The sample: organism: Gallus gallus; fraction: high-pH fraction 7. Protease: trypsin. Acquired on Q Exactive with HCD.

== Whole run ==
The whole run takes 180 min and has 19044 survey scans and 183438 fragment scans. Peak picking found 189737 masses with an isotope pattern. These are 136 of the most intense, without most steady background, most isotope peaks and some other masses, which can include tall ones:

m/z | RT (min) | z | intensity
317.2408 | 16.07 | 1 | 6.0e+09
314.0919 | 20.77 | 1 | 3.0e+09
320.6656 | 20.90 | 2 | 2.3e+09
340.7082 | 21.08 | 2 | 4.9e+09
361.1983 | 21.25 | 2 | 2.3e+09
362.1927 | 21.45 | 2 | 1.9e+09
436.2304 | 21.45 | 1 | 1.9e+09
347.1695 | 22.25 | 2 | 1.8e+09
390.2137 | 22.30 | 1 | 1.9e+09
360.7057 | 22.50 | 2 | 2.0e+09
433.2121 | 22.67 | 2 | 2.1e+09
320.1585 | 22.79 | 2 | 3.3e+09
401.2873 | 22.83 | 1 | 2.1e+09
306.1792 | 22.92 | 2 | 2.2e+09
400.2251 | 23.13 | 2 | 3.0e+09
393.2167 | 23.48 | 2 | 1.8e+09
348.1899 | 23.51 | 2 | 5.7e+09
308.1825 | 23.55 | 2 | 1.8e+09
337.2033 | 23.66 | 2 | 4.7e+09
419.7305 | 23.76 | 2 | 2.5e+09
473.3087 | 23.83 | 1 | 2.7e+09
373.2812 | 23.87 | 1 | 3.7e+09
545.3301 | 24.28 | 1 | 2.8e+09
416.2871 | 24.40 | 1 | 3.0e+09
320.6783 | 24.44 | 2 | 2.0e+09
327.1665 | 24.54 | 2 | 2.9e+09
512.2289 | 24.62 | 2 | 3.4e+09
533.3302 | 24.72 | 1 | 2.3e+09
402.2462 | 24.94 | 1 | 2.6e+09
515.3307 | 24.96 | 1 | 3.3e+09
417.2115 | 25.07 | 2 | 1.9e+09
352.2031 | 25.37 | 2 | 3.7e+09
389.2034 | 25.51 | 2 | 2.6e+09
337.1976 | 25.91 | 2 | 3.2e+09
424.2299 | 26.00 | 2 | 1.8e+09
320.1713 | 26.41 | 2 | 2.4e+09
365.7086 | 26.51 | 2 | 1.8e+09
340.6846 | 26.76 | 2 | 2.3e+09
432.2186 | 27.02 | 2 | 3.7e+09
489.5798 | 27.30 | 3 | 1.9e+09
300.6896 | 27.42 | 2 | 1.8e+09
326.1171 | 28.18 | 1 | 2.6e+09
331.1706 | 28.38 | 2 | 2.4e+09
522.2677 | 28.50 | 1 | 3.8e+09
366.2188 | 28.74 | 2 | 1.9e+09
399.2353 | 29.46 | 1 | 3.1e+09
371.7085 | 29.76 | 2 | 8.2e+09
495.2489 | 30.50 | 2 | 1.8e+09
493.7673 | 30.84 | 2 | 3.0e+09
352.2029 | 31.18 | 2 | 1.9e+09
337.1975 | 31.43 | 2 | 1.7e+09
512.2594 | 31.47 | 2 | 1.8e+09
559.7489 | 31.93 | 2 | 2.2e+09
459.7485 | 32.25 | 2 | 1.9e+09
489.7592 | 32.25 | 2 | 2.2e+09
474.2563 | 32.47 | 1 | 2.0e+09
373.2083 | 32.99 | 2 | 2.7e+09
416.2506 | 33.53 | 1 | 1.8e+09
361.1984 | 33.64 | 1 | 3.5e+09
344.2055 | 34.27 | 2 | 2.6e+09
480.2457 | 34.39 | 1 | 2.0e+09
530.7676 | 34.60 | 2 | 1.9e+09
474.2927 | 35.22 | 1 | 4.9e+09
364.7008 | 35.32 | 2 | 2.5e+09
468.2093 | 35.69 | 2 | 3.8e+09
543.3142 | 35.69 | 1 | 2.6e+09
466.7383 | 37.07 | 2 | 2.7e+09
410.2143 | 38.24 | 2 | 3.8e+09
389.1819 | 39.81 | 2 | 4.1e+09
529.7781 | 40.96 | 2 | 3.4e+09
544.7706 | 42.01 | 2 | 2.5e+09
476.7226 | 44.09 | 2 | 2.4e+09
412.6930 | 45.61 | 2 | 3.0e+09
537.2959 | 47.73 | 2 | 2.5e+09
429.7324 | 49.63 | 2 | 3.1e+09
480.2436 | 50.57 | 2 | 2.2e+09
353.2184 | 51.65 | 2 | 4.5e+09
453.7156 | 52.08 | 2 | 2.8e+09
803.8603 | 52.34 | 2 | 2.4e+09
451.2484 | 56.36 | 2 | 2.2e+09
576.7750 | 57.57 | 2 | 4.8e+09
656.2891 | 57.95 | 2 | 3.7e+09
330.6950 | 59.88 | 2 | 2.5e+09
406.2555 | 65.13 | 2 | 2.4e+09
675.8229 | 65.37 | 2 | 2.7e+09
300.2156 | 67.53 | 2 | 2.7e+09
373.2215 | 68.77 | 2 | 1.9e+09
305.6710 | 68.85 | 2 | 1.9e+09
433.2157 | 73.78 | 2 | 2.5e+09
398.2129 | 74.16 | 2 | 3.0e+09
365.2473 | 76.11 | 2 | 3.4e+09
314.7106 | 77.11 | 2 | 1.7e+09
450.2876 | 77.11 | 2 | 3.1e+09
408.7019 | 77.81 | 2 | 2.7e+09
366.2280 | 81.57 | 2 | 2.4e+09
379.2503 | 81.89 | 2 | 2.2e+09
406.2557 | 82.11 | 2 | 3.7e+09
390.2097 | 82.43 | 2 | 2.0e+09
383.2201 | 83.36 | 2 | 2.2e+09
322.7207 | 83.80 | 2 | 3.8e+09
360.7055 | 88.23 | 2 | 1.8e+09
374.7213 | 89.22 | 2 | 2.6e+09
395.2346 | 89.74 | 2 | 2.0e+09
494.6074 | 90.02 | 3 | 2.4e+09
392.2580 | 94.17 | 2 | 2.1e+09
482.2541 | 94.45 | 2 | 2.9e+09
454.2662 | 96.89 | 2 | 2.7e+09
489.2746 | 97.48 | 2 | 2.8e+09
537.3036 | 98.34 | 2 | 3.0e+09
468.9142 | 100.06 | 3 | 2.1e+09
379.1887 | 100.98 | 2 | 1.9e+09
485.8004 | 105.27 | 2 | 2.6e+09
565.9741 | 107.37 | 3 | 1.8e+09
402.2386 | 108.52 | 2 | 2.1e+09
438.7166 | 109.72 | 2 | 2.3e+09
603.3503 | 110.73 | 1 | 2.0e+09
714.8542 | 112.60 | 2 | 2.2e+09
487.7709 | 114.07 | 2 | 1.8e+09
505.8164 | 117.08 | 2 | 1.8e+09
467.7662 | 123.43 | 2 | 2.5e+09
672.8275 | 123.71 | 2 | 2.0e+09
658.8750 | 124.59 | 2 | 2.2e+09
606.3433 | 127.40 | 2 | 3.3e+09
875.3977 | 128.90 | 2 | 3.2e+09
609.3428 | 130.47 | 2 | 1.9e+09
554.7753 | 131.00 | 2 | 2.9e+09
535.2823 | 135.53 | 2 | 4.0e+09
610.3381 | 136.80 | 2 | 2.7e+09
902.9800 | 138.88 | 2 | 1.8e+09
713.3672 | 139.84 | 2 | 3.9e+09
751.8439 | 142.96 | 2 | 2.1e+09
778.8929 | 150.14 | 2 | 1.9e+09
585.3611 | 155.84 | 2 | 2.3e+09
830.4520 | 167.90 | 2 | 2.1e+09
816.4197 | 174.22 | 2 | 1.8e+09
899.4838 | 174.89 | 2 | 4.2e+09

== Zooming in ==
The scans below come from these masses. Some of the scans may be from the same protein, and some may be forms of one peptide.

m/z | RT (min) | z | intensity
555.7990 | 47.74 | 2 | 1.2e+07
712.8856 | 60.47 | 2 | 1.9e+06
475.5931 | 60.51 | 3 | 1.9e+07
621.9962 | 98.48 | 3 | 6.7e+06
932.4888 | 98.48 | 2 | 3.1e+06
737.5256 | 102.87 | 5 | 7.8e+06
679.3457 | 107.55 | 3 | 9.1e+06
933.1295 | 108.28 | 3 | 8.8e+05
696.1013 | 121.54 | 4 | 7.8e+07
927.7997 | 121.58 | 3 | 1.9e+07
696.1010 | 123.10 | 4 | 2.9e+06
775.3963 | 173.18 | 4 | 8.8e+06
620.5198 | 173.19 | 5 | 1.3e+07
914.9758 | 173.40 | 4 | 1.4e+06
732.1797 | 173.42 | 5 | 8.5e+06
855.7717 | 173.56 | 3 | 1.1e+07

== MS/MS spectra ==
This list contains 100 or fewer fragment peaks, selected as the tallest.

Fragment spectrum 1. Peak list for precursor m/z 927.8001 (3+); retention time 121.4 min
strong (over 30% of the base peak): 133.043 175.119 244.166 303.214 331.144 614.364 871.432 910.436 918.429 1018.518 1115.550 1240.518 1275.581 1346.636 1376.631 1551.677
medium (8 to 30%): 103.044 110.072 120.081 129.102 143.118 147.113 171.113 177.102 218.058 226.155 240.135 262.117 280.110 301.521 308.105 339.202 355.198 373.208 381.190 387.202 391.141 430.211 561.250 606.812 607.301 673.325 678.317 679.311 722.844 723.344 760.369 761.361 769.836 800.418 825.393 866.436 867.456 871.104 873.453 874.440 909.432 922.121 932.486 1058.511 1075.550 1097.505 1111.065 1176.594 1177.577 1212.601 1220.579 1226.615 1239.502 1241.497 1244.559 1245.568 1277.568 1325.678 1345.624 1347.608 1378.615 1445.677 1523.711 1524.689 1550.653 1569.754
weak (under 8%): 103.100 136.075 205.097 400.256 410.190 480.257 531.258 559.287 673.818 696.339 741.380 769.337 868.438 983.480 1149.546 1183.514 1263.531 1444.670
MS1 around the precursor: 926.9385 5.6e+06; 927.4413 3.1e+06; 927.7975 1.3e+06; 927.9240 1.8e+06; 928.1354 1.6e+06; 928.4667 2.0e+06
Rank 1: AVC(+57.02)VMK(+57.02)GDGPVEGVIHFQQQGSGPVK
Assignment confidence: tentative
Alternative assignments: AVC(+57.02)VMK(+57.02)GDGPVEGVIHFQQQGSGVPK [doubtful]
Two adjacent residues could be the other way round.
Explained peaks (first sequence):
110.072: immonium H
120.081: immonium F
129.102: y1-18
133.043: immonium C(cam)
143.118: a2
147.113: y1
171.113: b2
331.144: b3
400.256: y4
430.211: b4
561.250: b5
606.812: y11(2+)
679.311: b13(2+)
800.418: y8
918.429: b8
922.121: precursor-17(3+)
932.486: y18(2+)
1018.518: y20(2+)
1058.511: y10-17
1075.550: y10
1111.065: y21(2+)
1176.594: y22(2+)
1212.601: y11
1325.678: y12
1569.754: b15

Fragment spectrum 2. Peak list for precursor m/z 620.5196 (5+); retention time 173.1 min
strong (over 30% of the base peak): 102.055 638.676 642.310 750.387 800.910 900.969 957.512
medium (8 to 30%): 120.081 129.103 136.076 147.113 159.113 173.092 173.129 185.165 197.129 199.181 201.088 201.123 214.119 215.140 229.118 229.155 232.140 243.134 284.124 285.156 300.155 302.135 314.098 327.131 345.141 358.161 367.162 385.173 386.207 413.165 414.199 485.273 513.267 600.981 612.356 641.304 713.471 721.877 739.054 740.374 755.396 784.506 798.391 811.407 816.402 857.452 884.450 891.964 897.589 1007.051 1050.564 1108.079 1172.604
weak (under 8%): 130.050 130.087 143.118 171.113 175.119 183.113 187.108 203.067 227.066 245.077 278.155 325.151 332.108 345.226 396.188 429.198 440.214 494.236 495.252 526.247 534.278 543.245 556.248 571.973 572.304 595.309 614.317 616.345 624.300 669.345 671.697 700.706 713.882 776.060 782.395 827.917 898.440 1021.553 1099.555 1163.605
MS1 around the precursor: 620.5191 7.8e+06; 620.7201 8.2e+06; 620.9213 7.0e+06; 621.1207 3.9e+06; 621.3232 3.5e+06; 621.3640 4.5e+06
Rank 1: GGVAEVEIEDSVISLTGPHC(+57.02)IIGRTM(+15.99)K(+58.01)R
Assignment confidence: leaning
Explained peaks:
102.055: immonium E
143.118: int. VA-28
159.113: int. SV-28
171.113: int. VA
173.092: int. AE-28
173.129: int. IS-28
175.119: y1
183.113: int. IS-18
187.108: int. SV
197.129: int. LT-18
201.088: int. AE
201.123: int. IS
203.067: int. DS
214.119: b3
215.140: int. LT
227.066: int. ED-18
229.118: int. EV
243.134: int. EI
245.077: int. ED
284.124: int. DSV-18
285.156: b4
300.155: int. VAE
302.135: int. DSV
314.098: int. EDS-18
332.108: int. EDS
358.161: int. EVE
386.207: a5
396.188: b5-18
414.199: b5
429.198: int. AEVE
485.273: a6
495.252: b6-18
513.267: b6
534.278: y13(3+)
571.973: y14(3+)
572.304: y14(3+) isotope
600.981: y15(3+)
614.317: a7
624.300: b7-18
638.676: y16(3+)
642.310: b7
671.697: y17(3+)
700.706: y18(3+)
721.877: y11(2+)
739.054: y19(3+)
750.387: y12(2+)
755.396: b8
800.910: y13(2+)
857.452: y14(2+)
884.450: b9
891.964: y15-18(2+)
900.969: y15(2+)
957.512: y16(2+)
1007.051: y17(2+)
1050.564: y18(2+)
1099.555: y19-17(2+)
1108.079: y19(2+)
1163.605: y20-18(2+)
1172.604: y20(2+)

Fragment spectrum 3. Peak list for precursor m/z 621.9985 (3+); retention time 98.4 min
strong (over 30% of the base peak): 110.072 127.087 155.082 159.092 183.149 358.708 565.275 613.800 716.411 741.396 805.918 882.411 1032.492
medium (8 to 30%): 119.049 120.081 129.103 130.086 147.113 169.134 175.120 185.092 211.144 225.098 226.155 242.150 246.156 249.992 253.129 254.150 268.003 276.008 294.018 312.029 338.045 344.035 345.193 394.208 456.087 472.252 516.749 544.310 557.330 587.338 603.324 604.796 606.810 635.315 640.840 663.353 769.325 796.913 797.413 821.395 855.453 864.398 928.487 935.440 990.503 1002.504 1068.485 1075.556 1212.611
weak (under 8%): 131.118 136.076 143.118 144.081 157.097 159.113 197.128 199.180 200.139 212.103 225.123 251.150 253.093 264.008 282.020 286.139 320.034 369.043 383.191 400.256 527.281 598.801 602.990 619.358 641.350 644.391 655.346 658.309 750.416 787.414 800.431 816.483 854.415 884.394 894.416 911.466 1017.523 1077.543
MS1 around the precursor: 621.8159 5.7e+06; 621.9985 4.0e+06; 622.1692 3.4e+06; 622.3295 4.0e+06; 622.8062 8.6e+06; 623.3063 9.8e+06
Rank 1: GPVEGVIHFQQQGSGPVK
Assignment confidence: fairly confident
Explained peaks:
110.072: immonium H
120.081: immonium F
127.087: a2
129.103: y1-18
130.086: y1-17
147.113: y1
155.082: b2
226.155: a3
254.150: b3
286.139: int. VEG
383.191: b4
400.256: y4
527.281: y6-17
544.310: y6
602.990: y17(3+)
603.324: y17(3+) isotope
606.810: y11(2+)
655.346: y7-17
663.353: y12(2+)
741.396: y14(2+)
796.913: y15-18(2+)
797.413: y15-17(2+)
800.431: y8
805.918: y15(2+)
855.453: y16(2+)
911.466: y9-17
928.487: y9
1075.556: y10
1212.611: y11

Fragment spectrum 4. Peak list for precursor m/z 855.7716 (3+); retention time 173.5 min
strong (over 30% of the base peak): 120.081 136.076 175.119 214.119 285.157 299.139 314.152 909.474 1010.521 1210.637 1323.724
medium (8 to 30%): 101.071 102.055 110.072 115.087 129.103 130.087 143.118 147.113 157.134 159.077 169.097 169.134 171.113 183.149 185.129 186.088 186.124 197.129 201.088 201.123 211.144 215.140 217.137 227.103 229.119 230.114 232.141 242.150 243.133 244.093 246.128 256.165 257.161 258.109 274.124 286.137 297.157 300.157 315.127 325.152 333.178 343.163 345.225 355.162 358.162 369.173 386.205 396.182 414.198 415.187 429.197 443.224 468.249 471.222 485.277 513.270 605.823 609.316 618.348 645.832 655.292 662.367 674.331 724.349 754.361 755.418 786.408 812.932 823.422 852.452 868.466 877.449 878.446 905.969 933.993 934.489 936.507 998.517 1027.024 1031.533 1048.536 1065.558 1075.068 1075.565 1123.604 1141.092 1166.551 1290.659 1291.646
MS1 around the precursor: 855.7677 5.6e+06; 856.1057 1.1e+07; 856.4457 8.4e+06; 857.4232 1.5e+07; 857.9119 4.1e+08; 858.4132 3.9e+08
Rank 1: GGVAEVE(+57.02)IEDSVISLTGPHC(+57.02)IIGR
Assignment confidence: leaning
Alternative assignments: GGVAE(+57.02)VEIEDSVISLTGPHC(+57.02)IIGR [doubtful]
Same sequence; the site is what is uncertain.
Explained peaks (first sequence):
102.055: immonium E
110.072: immonium H
175.119: y1
186.124: a3
214.119: b3
232.141: y2
257.161: a4
285.157: b4
300.157: int. VAE
345.225: y3
358.162: int. IED
386.205: a5
414.198: b5
429.197: int. E(+57.02)IE
485.277: a6
513.270: b6
605.823: y11(2+)
662.367: y12(2+)
755.418: y14(2+)
812.932: y15(2+)
852.452: y7
877.449: y16(2+)
909.474: y8
933.993: y17(2+)
934.489: y17(2+) isotope
1010.521: y9
1027.024: y18(2+)
1123.604: y10
1141.092: y20(2+)
1210.637: y11
1323.724: y12

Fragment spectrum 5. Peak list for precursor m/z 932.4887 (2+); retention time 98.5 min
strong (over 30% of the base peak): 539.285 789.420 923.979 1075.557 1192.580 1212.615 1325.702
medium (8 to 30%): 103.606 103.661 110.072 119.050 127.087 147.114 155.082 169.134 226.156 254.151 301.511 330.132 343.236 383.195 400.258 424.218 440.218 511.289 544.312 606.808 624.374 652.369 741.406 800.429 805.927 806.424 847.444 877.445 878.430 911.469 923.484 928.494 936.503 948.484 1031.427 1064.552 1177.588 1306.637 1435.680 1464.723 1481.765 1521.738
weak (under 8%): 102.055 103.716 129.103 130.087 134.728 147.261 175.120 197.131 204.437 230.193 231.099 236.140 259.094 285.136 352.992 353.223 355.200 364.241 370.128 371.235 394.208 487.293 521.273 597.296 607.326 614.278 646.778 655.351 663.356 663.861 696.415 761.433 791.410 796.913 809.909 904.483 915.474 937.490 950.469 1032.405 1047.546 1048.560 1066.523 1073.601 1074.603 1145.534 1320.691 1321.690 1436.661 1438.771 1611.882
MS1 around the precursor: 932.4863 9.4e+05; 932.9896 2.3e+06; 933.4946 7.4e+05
Same neutral mass as scan 3, at another charge and at about the same time. The peaks in common include that scan's y8, y9, y10, y11, y11(2+), y12(2+), y14(2+) and y15(2+).
Rank 1: GPVEGVIHFQQQGSGPVK
Assignment confidence: confident
Explained peaks:
102.055: immonium E
110.072: immonium H
127.087: a2
129.103: y1-18
130.087: y1-17
147.114: y1
155.082: b2
169.134: int. PV-28
197.131: int. PV
226.156: a3
236.140: b3-18
254.151: b3
285.136: int. HF
343.236: y3
355.200: a4
383.195: b4
400.258: y4
440.218: b5
487.293: y5
511.289: a6
521.273: b6-18
539.285: b6
544.312: y6
606.808: y11(2+)
624.374: a7
652.369: b7
655.351: y7-17
663.356: y12(2+)
663.861: y12(2+) isotope
741.406: y14(2+)
761.433: a8
789.420: b8
796.913: y15-18(2+)
800.429: y8
805.927: y15(2+)
806.424: y15(2+) isotope
809.909: b16(2+)
911.469: y9-17
923.484: precursor-18(2+)
923.979: precursor-17(2+)
928.494: y9
936.503: b9
1047.546: b10-17
1064.552: b10
1075.557: y10
1212.615: y11
1320.691: b12
1321.690: b12 isotope
1325.702: y12
1464.723: b14
1521.738: b15

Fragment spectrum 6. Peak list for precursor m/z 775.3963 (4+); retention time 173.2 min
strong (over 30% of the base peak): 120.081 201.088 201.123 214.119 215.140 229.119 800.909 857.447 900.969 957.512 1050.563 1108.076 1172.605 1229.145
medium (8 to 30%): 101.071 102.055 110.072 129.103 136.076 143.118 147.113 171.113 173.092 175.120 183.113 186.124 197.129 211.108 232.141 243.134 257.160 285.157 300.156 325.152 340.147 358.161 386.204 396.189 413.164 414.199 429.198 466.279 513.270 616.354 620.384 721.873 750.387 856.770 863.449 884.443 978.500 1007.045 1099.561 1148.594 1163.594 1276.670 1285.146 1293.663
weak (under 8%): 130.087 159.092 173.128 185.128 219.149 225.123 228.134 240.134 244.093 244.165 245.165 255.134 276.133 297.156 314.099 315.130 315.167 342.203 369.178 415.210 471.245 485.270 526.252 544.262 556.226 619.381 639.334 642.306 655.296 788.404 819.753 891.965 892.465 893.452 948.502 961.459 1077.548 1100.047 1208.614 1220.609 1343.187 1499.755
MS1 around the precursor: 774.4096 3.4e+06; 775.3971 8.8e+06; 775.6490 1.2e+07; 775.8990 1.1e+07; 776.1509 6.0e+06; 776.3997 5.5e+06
Rank 1: GGVAEVEIEDSVISLTGPHC(+57.02)IIGRTM(+15.99)K(+58.01)R
Assignment confidence: leaning
Explained peaks:
102.055: immonium E
110.072: immonium H
143.118: int. VA-28
171.113: int. VA
173.092: int. AE-28
173.128: int. IS-28
175.120: y1
183.113: int. IS-18
186.124: a3
197.129: int. LT-18
201.088: int. AE
201.123: int. IS
211.108: int. EV-18
214.119: b3
215.140: int. LT
225.123: int. EI-18
228.134: int. GVA
229.119: int. EV
243.134: int. EI
257.160: a4
285.157: b4
300.156: int. VAE
342.203: int. VEI
358.161: int. EVE
386.204: a5
396.189: b5-18
414.199: b5
429.198: int. AEVE
471.245: int. EVEI
485.270: a6
513.270: b6
642.306: b7
721.873: y11(2+)
750.387: y12(2+)
800.909: y13(2+)
819.753: y21(3+)
857.447: y14(2+)
884.443: b9
891.965: y15-18(2+)
892.465: y15-17(2+)
900.969: y15(2+)
948.502: y16-18(2+)
957.512: y16(2+)
1007.045: y17(2+)
1050.563: y18(2+)
1099.561: y19-17(2+)
1108.076: y19(2+)
1163.594: y20-18(2+)
1172.605: y20(2+)
1208.614: y9
1220.609: y21-17(2+)
1229.145: y21(2+)
1285.146: y22-17(2+)
1293.663: y22(2+)
1343.187: y23(2+)
1499.755: y12

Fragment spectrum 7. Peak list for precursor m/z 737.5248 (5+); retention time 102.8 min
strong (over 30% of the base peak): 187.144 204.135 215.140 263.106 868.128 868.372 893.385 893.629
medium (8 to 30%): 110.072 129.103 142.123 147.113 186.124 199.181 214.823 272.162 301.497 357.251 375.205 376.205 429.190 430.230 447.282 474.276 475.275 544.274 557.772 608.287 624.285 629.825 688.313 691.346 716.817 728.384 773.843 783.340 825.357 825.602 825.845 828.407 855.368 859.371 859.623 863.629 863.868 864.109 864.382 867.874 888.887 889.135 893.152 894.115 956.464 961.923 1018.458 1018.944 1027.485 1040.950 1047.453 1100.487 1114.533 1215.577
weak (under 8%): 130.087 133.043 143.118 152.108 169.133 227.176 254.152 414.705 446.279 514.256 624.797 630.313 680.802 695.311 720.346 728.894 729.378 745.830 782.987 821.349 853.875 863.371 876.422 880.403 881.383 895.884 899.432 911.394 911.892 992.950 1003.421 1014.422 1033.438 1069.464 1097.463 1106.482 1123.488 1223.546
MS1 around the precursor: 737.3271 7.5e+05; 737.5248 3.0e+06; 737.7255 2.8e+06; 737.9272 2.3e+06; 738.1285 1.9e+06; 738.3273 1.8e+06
Rank 1: ITGLSDGDHGFHVHEFGDNTNGC(+57.02)TSAGAHFNPEGK selected as M+1
Assignment confidence: fairly confident
Explained peaks:
110.072: immonium H
129.103: y1-18
130.087: y1-17
133.043: immonium C(cam)
147.113: y1
186.124: y2-18
187.144: a2
204.135: y2
215.140: b2
254.152: b3-18
272.162: b3
414.705: y7(2+)
430.230: y4
514.256: y10(2+)
544.274: y5
557.772: y11(2+)
608.287: y12(2+)
688.313: y13(2+)
691.346: y6
716.817: y14(2+)
773.843: y15(2+)
782.987: y22(3+)
828.407: y7
881.383: y17(2+)
899.432: y8
956.464: y9
1018.458: b19(2+)
1027.485: y10
1040.950: y20(2+)
1100.487: b11
1114.533: y11
1215.577: y12
1223.546: y23(2+)

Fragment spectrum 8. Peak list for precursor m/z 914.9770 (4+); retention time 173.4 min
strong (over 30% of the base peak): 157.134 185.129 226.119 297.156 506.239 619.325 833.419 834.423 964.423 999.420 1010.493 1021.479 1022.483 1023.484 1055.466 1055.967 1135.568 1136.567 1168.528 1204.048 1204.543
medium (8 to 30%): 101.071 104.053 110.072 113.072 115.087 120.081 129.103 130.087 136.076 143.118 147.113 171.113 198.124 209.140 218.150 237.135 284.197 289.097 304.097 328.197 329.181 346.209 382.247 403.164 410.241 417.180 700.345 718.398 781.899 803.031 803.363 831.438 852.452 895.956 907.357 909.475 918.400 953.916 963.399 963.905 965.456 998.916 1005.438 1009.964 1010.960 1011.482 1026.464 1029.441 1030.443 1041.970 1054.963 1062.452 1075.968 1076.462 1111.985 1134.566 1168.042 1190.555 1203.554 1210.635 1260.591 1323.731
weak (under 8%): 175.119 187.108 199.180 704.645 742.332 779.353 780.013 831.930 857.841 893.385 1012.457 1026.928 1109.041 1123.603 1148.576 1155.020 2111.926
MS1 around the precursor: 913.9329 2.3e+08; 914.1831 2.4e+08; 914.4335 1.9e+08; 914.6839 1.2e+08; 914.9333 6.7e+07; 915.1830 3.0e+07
Rank 1: HVGDLGNVTAK(+57.02)GGVAEVEIEDSVISLTGPHC(+57.02)IIGR
Assignment confidence: doubtful
Explained peaks:
110.072: immonium H
175.119: y1
209.140: a2
237.135: b2
328.197: y3-17
781.899: b16(2+)
831.438: b17(2+)
852.452: y7
895.956: b18(2+)
909.475: y8
1109.041: b22-18(2+)
1123.603: y10
1210.635: y11
1323.731: y12

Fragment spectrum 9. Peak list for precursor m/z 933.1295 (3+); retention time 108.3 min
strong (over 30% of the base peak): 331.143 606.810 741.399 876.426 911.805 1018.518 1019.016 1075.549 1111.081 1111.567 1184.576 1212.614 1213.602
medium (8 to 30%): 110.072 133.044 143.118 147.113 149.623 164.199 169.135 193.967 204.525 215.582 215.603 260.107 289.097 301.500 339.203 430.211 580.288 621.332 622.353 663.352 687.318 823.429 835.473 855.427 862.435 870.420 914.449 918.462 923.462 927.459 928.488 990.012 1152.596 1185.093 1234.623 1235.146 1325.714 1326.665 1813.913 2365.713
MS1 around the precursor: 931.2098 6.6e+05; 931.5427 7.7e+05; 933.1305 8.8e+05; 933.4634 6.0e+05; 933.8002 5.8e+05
Rank 1: AVC(+57.02)VM(+15.99)K(+57.02)GDGPVEGVIHFQQQGSGPVK
Assignment confidence: tentative
Explained peaks:
110.072: immonium H
133.044: immonium C(cam)
143.118: a2
147.113: y1
260.107: int. VC(+57.02)
331.143: b3
430.211: b4
606.810: y11(2+)
663.352: y12(2+)
687.318: b13(2+)
741.399: y14(2+)
870.420: b8-64
876.426: y24(3+)
911.805: precursor-64(3+)
927.459: precursor-17(3+)
928.488: y9
990.012: y19(2+)
1018.518: y20(2+)
1019.016: y20(2+) isotope
1075.549: y10
1111.081: y21(2+)
1152.596: y22-64(2+)
1184.576: y22(2+)
1212.614: y11
1325.714: y12

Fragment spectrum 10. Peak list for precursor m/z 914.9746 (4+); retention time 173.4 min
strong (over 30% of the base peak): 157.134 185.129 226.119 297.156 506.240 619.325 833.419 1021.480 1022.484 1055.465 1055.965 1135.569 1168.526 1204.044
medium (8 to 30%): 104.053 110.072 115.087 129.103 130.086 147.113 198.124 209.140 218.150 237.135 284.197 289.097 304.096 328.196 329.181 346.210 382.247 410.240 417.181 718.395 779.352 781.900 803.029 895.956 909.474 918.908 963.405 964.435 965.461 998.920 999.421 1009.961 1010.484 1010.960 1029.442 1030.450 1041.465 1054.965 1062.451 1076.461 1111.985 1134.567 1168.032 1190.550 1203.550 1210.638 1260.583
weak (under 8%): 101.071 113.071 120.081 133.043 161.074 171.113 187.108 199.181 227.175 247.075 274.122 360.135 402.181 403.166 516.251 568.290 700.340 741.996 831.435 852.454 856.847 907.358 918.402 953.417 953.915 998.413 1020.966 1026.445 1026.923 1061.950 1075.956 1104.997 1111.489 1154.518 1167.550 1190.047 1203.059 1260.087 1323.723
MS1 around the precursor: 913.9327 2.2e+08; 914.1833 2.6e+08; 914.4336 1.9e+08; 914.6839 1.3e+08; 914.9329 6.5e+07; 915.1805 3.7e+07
Rank 1: HVGDLGNVTAK(+57.02)GGVAEVEIEDSVISLTGPHC(+57.02)IIGR
Assignment confidence: doubtful
Explained peaks:
110.072: immonium H
133.043: immonium C(cam)
209.140: a2
237.135: b2
328.196: y3-17
781.900: b16(2+)
831.435: b17(2+)
852.454: y7
895.956: b18(2+)
909.474: y8
1210.638: y11
1323.723: y12

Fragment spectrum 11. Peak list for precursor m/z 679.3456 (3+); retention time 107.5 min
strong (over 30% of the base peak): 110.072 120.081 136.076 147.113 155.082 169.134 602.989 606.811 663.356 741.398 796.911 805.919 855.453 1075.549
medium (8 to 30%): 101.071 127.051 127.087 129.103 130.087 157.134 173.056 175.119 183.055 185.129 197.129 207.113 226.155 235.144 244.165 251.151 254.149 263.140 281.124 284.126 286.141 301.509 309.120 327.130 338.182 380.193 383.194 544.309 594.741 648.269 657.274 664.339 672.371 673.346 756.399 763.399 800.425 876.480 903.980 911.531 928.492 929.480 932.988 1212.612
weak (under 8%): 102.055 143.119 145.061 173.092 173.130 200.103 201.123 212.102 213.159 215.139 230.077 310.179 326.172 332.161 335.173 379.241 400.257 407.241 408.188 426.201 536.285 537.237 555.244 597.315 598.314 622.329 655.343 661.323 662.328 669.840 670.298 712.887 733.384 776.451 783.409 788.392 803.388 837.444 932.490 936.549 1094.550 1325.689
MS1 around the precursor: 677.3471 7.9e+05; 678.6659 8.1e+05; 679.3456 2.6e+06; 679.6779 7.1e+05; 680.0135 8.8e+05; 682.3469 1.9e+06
Compared with scan 3, the neutral mass is about 172.04 Da heavier. Recurring here: scan 3's y10, y11, y11(2+), y12(2+), y14(2+), y15(2+), y16(2+) and y17(3+). Shifted by that mass: that scan's b2 to 327.130 (b4 here), b3 to 426.201 (b5 here), b4 to 555.244 (b6 here).
Rank 1: GDGPVEGVIHFQQQGSGPVK
Assignment confidence: fairly confident
Explained peaks:
101.071: immonium Q
102.055: immonium E
110.072: immonium H
120.081: immonium F
127.087: int. GP-28
129.103: y1-18
130.087: y1-17
145.061: a2
147.113: y1
155.082: int. GP
169.134: int. PV-28
173.056: b2
197.129: int. PV
213.159: int. VI
230.077: b3
235.144: y5-18(2+)
251.151: int. IH
254.149: int. GPV
286.141: int. VEG
309.120: b4-18
326.172: int. PVE
327.130: b4
383.194: int. GPVE
400.257: y4
407.241: int. GVIH
408.188: b5-18
426.201: b5
537.237: b6-18
544.309: y6
555.244: b6
602.989: y17(3+)
606.811: y11(2+)
655.343: y7-17
663.356: y12(2+)
672.371: y7
673.346: precursor-18(3+)
712.887: y13(2+)
741.398: y14(2+)
796.911: y15-18(2+)
800.425: y8
805.919: y15(2+)
855.453: y16(2+)
903.980: y17(2+)
928.492: y9
932.490: y18(2+)
932.988: y18(2+) isotope
1075.549: y10
1212.612: y11
1325.689: y12

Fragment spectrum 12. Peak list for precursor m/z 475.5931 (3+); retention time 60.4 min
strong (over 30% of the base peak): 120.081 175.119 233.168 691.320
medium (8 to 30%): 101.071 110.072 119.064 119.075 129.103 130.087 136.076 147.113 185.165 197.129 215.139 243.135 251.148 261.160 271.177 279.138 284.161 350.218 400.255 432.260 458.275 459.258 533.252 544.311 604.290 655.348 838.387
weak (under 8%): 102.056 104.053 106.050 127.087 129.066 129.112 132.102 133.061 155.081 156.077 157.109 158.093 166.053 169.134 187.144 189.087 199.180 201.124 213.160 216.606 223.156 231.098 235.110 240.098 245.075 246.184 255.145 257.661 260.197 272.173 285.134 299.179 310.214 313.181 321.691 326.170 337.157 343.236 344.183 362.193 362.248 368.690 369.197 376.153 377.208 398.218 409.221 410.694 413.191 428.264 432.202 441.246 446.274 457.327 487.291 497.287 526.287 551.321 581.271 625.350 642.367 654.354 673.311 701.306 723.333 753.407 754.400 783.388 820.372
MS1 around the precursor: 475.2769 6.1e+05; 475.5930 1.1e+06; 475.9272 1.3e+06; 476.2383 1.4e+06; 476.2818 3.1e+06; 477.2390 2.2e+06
Relative to scan 5, the neutral mass is about 439.21 Da lighter. The peaks in common include that scan's y1, y3, y4, y5 and y6. Moved by the same mass: that scan's b7 to 213.160 (b2 here), b8 to 350.218 (b3 here), b9 to 497.287 (b4 here), b10 to 625.350 (b5 here).
Rank 1: VIHFQQQGSGPVK
Assignment confidence: confident
Explained peaks:
101.071: immonium Q
110.072: immonium H
120.081: immonium F
129.103: y1-18
130.087: y1-17
147.113: y1
185.165: a2
213.160: b2
246.184: y2
313.181: b5(2+)
343.236: y3
350.218: b3
368.690: b6-17(2+)
377.208: b6(2+)
398.218: int. IHF
400.255: y4
413.191: int. HFQ
487.291: y5
497.287: b4
533.252: b10-17(2+)
544.311: y6
625.350: b5
654.354: y7-18
655.348: y7-17
753.407: b6

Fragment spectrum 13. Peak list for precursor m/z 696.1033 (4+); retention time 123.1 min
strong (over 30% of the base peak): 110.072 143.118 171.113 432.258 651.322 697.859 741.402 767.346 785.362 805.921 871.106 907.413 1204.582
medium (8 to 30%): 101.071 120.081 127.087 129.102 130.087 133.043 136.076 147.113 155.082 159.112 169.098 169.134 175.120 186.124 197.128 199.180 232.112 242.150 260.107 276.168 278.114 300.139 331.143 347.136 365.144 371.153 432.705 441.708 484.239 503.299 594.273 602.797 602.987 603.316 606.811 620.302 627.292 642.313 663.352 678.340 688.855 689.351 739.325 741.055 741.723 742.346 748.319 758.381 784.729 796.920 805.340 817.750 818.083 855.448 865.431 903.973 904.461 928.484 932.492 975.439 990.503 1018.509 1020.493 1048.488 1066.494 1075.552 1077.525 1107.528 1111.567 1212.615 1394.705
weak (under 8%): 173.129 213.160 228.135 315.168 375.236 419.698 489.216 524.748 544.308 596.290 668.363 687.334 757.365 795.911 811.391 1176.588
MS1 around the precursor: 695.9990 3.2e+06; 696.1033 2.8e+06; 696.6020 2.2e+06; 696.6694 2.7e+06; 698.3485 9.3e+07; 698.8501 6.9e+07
Relative to scan 11, this peptide measures about 745.37 Da heavier. The peaks in common include that scan's y11(2+), y12(2+), y14(2+), y15(2+), y16(2+), y17(2+), y17(3+) and y18(2+). Moved by the same mass: scan 11's b3 to 975.439 (b9 here).
Rank 1: AVC(+57.02)VMK(+57.02)GDGPVEGVIHFQQQGSGPVK
Assignment confidence: leaning
Explained peaks:
101.071: immonium Q
110.072: immonium H
120.081: immonium F
129.102: y1-18
130.087: y1-17
133.043: immonium C(cam)
143.118: a2
147.113: y1
171.113: b2
331.143: b3
489.216: int. MK(+57.02)GD
544.308: y6
602.987: y17(3+)
606.811: y11(2+)
663.352: y12(2+)
678.340: y25(4+)
741.055: y21(3+)
741.402: y14(2+)
784.729: y22(3+)
796.920: y15-18(2+)
805.921: y15(2+)
817.750: y23(3+)
818.083: y23(3+) isotope
855.448: y16(2+)
871.106: y24(3+)
903.973: y17(2+)
928.484: y9
932.492: y18(2+)
975.439: b9
1018.509: y20(2+)
1075.552: y10
1176.588: y22(2+)
1212.615: y11

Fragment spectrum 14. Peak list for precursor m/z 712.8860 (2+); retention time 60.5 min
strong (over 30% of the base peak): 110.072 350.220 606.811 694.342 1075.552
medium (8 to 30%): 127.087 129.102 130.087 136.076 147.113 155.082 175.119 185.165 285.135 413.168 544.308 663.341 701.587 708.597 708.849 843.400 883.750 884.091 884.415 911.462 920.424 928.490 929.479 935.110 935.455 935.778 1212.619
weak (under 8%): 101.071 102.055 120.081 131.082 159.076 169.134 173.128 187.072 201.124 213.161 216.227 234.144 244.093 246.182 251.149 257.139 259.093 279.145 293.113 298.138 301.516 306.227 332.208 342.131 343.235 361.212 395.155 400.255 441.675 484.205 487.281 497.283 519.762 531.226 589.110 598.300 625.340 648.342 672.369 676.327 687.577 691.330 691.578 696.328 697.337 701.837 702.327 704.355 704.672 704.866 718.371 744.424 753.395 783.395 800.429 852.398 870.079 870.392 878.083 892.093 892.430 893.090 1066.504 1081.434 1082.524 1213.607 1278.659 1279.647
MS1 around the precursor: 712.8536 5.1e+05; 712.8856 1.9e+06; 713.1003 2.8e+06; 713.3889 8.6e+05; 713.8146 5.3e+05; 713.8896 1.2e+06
The same neutral mass as scan 12, at another charge and at about the same time. Shared peaks include scan 12's b5, b6, y1, y2, y3, y4, y5 and y6.
Rank 1: VIHFQQQGSGPVK
Assignment confidence: confident
Explained peaks:
101.071: immonium Q
110.072: immonium H
120.081: immonium F
127.087: int. GP-28
129.102: y1-18
130.087: y1-17
147.113: y1
155.082: int. GP
185.165: a2
213.161: b2
246.182: y2
251.149: int. IH
257.139: int. HF-28
285.135: int. HF
332.208: b3-18
343.235: y3
350.220: b3
400.255: y4
487.281: y5
497.283: b4
544.308: y6
598.300: y11-17(2+)
606.811: y11(2+)
625.340: b5
663.341: y12(2+)
672.369: y7
753.395: b6
783.395: y8-17
800.429: y8
911.462: y9-17
928.490: y9
1075.552: y10
1082.524: b10
1212.619: y11
1278.659: b12

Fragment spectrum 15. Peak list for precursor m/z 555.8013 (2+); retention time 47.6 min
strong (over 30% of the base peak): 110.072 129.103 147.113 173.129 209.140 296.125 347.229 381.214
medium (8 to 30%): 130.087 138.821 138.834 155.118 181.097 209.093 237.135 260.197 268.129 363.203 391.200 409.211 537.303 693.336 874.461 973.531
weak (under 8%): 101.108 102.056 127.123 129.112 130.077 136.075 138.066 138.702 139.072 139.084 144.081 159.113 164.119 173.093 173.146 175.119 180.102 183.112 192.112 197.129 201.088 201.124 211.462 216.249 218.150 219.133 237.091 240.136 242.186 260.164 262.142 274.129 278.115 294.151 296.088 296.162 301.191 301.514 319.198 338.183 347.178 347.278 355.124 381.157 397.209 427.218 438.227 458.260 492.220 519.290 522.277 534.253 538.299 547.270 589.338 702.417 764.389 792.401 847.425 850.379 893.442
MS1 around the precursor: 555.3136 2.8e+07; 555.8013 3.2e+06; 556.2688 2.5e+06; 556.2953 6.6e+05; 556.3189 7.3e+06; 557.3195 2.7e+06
Rank 1: HVGDLGNVTAK
Assignment confidence: confident
Explained peaks:
101.108: immonium K
110.072: immonium H
129.103: y1-18
130.087: y1-17
147.113: y1
201.124: y2-17
209.140: a2
218.150: y2
237.135: b2
301.191: y3-18
319.198: y3
438.227: b9-18(2+)
589.338: y6
693.336: b7
702.417: y7
792.401: b8
874.461: y9
893.442: b9
973.531: y10

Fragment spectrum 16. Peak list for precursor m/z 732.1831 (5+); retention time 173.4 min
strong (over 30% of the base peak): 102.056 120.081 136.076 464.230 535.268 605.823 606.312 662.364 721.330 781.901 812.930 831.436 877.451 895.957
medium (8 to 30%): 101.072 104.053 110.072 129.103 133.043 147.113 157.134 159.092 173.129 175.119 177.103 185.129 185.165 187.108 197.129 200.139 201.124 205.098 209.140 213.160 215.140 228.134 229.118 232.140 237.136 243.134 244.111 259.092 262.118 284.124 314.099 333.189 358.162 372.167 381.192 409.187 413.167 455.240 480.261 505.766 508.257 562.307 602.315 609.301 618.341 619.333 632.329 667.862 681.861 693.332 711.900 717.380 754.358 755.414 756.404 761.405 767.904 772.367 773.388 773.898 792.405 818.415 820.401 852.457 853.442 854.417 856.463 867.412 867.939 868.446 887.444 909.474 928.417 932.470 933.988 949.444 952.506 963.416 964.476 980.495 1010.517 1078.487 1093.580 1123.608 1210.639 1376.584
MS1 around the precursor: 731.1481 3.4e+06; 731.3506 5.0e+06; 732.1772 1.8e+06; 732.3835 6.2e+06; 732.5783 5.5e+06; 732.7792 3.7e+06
Relative to scan 15, this peptide measures about 2546.29 Da heavier. Recurring here: that scan's b2, b7 and b8.
Rank 1: HVGDLGNVTAK(+57.02)GGVAEVEIEDSVISLTGPHC(+57.02)IIGR
Assignment confidence: leaning
Explained peaks:
102.056: immonium E
110.072: immonium H
133.043: immonium C(cam)
173.129: int. VT-28
175.119: y1
185.165: int. VI-28
187.108: int. SV
197.129: int. LT-18
201.124: int. VT
205.098: b4(2+)
209.140: a2
213.160: int. VI
215.140: int. LT
228.134: int. GVA
229.118: int. DL
232.140: y2
237.136: b2
243.134: int. EI
358.162: int. EVE
381.192: a4
409.187: b4
455.240: y8(2+)
505.766: y9(2+)
562.307: y10(2+)
605.823: y11(2+)
618.341: y5
632.329: b13(2+)
662.364: y12(2+)
681.861: b14(2+)
693.332: b7
711.900: y13(2+)
717.380: b15(2+)
755.414: y14(2+)
773.388: b16-17(2+)
781.901: b16(2+)
792.405: b8
812.930: y15(2+)
831.436: b17(2+)
852.457: y7
868.446: y16-18(2+)
877.451: y16(2+)
887.444: b18-17(2+)
895.957: b18(2+)
909.474: y8
933.988: y17(2+)
952.506: b19(2+)
1010.517: y9
1123.608: y10
1210.639: y11

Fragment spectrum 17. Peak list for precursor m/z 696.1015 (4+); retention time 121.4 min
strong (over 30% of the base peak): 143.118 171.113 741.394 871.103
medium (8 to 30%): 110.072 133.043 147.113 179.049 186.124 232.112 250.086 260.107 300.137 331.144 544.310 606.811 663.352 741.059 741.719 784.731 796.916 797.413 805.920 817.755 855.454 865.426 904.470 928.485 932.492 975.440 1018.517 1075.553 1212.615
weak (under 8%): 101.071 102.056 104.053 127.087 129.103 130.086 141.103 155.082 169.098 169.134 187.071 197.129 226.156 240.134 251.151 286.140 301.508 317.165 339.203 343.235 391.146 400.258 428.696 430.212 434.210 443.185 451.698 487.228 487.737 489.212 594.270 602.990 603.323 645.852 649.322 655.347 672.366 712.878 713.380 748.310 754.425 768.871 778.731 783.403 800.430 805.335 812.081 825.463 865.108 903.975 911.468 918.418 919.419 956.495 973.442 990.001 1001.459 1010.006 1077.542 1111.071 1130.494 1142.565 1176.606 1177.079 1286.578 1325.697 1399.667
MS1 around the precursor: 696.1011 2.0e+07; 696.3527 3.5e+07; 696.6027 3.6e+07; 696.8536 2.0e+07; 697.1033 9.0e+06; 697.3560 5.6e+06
Compared with scan 11, the neutral mass is about 745.36 Da heavier. Recurring here: that scan's y12, y12(2+), y14(2+), y15(2+), y16(2+), y17(2+), y17(3+) and y18(2+). Shifted by that mass: that scan's b2 to 918.418 (b8 here), b3 to 975.440 (b9 here).
Rank 1: AVC(+57.02)VMK(+57.02)GDGPVEGVIHFQQQGSGPVK
Assignment confidence: fairly confident
Explained peaks:
101.071: immonium Q
102.056: immonium E
104.053: immonium M
110.072: immonium H
127.087: int. GP-28
129.103: y1-18
130.086: y1-17
133.043: immonium C(cam)
143.118: a2
147.113: y1
155.082: int. GP
169.134: int. PV-28
171.113: b2
187.071: int. EG
197.129: int. PV
232.112: int. VC(+57.02)-28
251.151: int. IH
260.107: int. VC(+57.02)
286.140: int. VEG
317.165: int. MK(+57.02)
331.144: b3
343.235: y3
391.146: int. C(+57.02)VM
400.258: y4
430.212: b4
489.212: int. MK(+57.02)GD
544.310: y6
602.990: y17(3+)
603.323: y17(3+) isotope
606.811: y11(2+)
655.347: y7-17
663.352: y12(2+)
672.366: y7
741.394: y14(2+)
783.403: y8-17
784.731: y22(3+)
796.916: y15-18(2+)
797.413: y15-17(2+)
800.430: y8
805.920: y15(2+)
817.755: y23(3+)
855.454: y16(2+)
871.103: y24(3+)
903.975: y17(2+)
904.470: y17(2+) isotope
918.418: b8
919.419: b8 isotope
928.485: y9
932.492: y18(2+)
975.440: b9
990.001: y19(2+)
1010.006: y20-17(2+)
1018.517: y20(2+)
1075.553: y10
1111.071: y21(2+)
1212.615: y11
1325.697: y12

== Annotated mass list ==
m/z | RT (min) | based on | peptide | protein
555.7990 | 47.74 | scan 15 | HVGDLGNVTAK | SOD1
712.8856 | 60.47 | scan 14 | VIHFQQQGSGPVK | SOD1
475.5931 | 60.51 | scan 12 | VIHFQQQGSGPVK | SOD1
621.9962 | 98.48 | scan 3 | GPVEGVIHFQQQGSGPVK | SOD1
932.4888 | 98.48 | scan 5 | GPVEGVIHFQQQGSGPVK | SOD1
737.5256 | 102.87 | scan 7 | ITGLSDGDHGFHVHEFGDNTNGC(+57.02)TSAGAHFNPEGK selected as M+1 | SOD1
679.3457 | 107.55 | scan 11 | GDGPVEGVIHFQQQGSGPVK | SOD1
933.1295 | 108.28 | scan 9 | AVC(+57.02)VM(+15.99)K(+57.02)GDGPVEGVIHFQQQGSGPVK (only a guess) | SOD1, if the peptide is right
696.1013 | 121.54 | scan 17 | AVC(+57.02)VMK(+57.02)GDGPVEGVIHFQQQGSGPVK | SOD1
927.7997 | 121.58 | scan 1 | AVC(+57.02)VMK(+57.02)GDGPVEGVIHFQQQGSGPVK (uncertain) | SOD1, if the peptide is right
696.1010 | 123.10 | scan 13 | AVC(+57.02)VMK(+57.02)GDGPVEGVIHFQQQGSGPVK (uncertain) | SOD1, if the peptide is right
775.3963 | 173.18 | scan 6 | GGVAEVEIEDSVISLTGPHC(+57.02)IIGRTM(+15.99)K(+58.01)R (uncertain) | SOD1, if the peptide is right
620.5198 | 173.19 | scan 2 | GGVAEVEIEDSVISLTGPHC(+57.02)IIGRTM(+15.99)K(+58.01)R (uncertain) | SOD1, if the peptide is right
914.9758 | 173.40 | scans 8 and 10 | HVGDLGNVTAK(+57.02)GGVAEVEIEDSVISLTGPHC(+57.02)IIGR (only a guess) | SOD1, if the peptide is right
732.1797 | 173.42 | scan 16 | HVGDLGNVTAK(+57.02)GGVAEVEIEDSVISLTGPHC(+57.02)IIGR (uncertain) | SOD1, if the peptide is right
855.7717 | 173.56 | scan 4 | GGVAEVE(+57.02)IEDSVISLTGPHC(+57.02)IIGR (uncertain) | SOD1, if the peptide is right

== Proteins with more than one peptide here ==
- Scans 3, 5, 7, 11, 12, 14, 15 and 17: 6 peptides of Superoxide dismutase 1, soluble (SOD1, A0A8V0YJA6). These scans cover residues 6-31, 36-70 and 81-91 of its 217 residues. Scans 1, 2, 4, 6, 8, 9, 10, 13 and 16 may belong here too.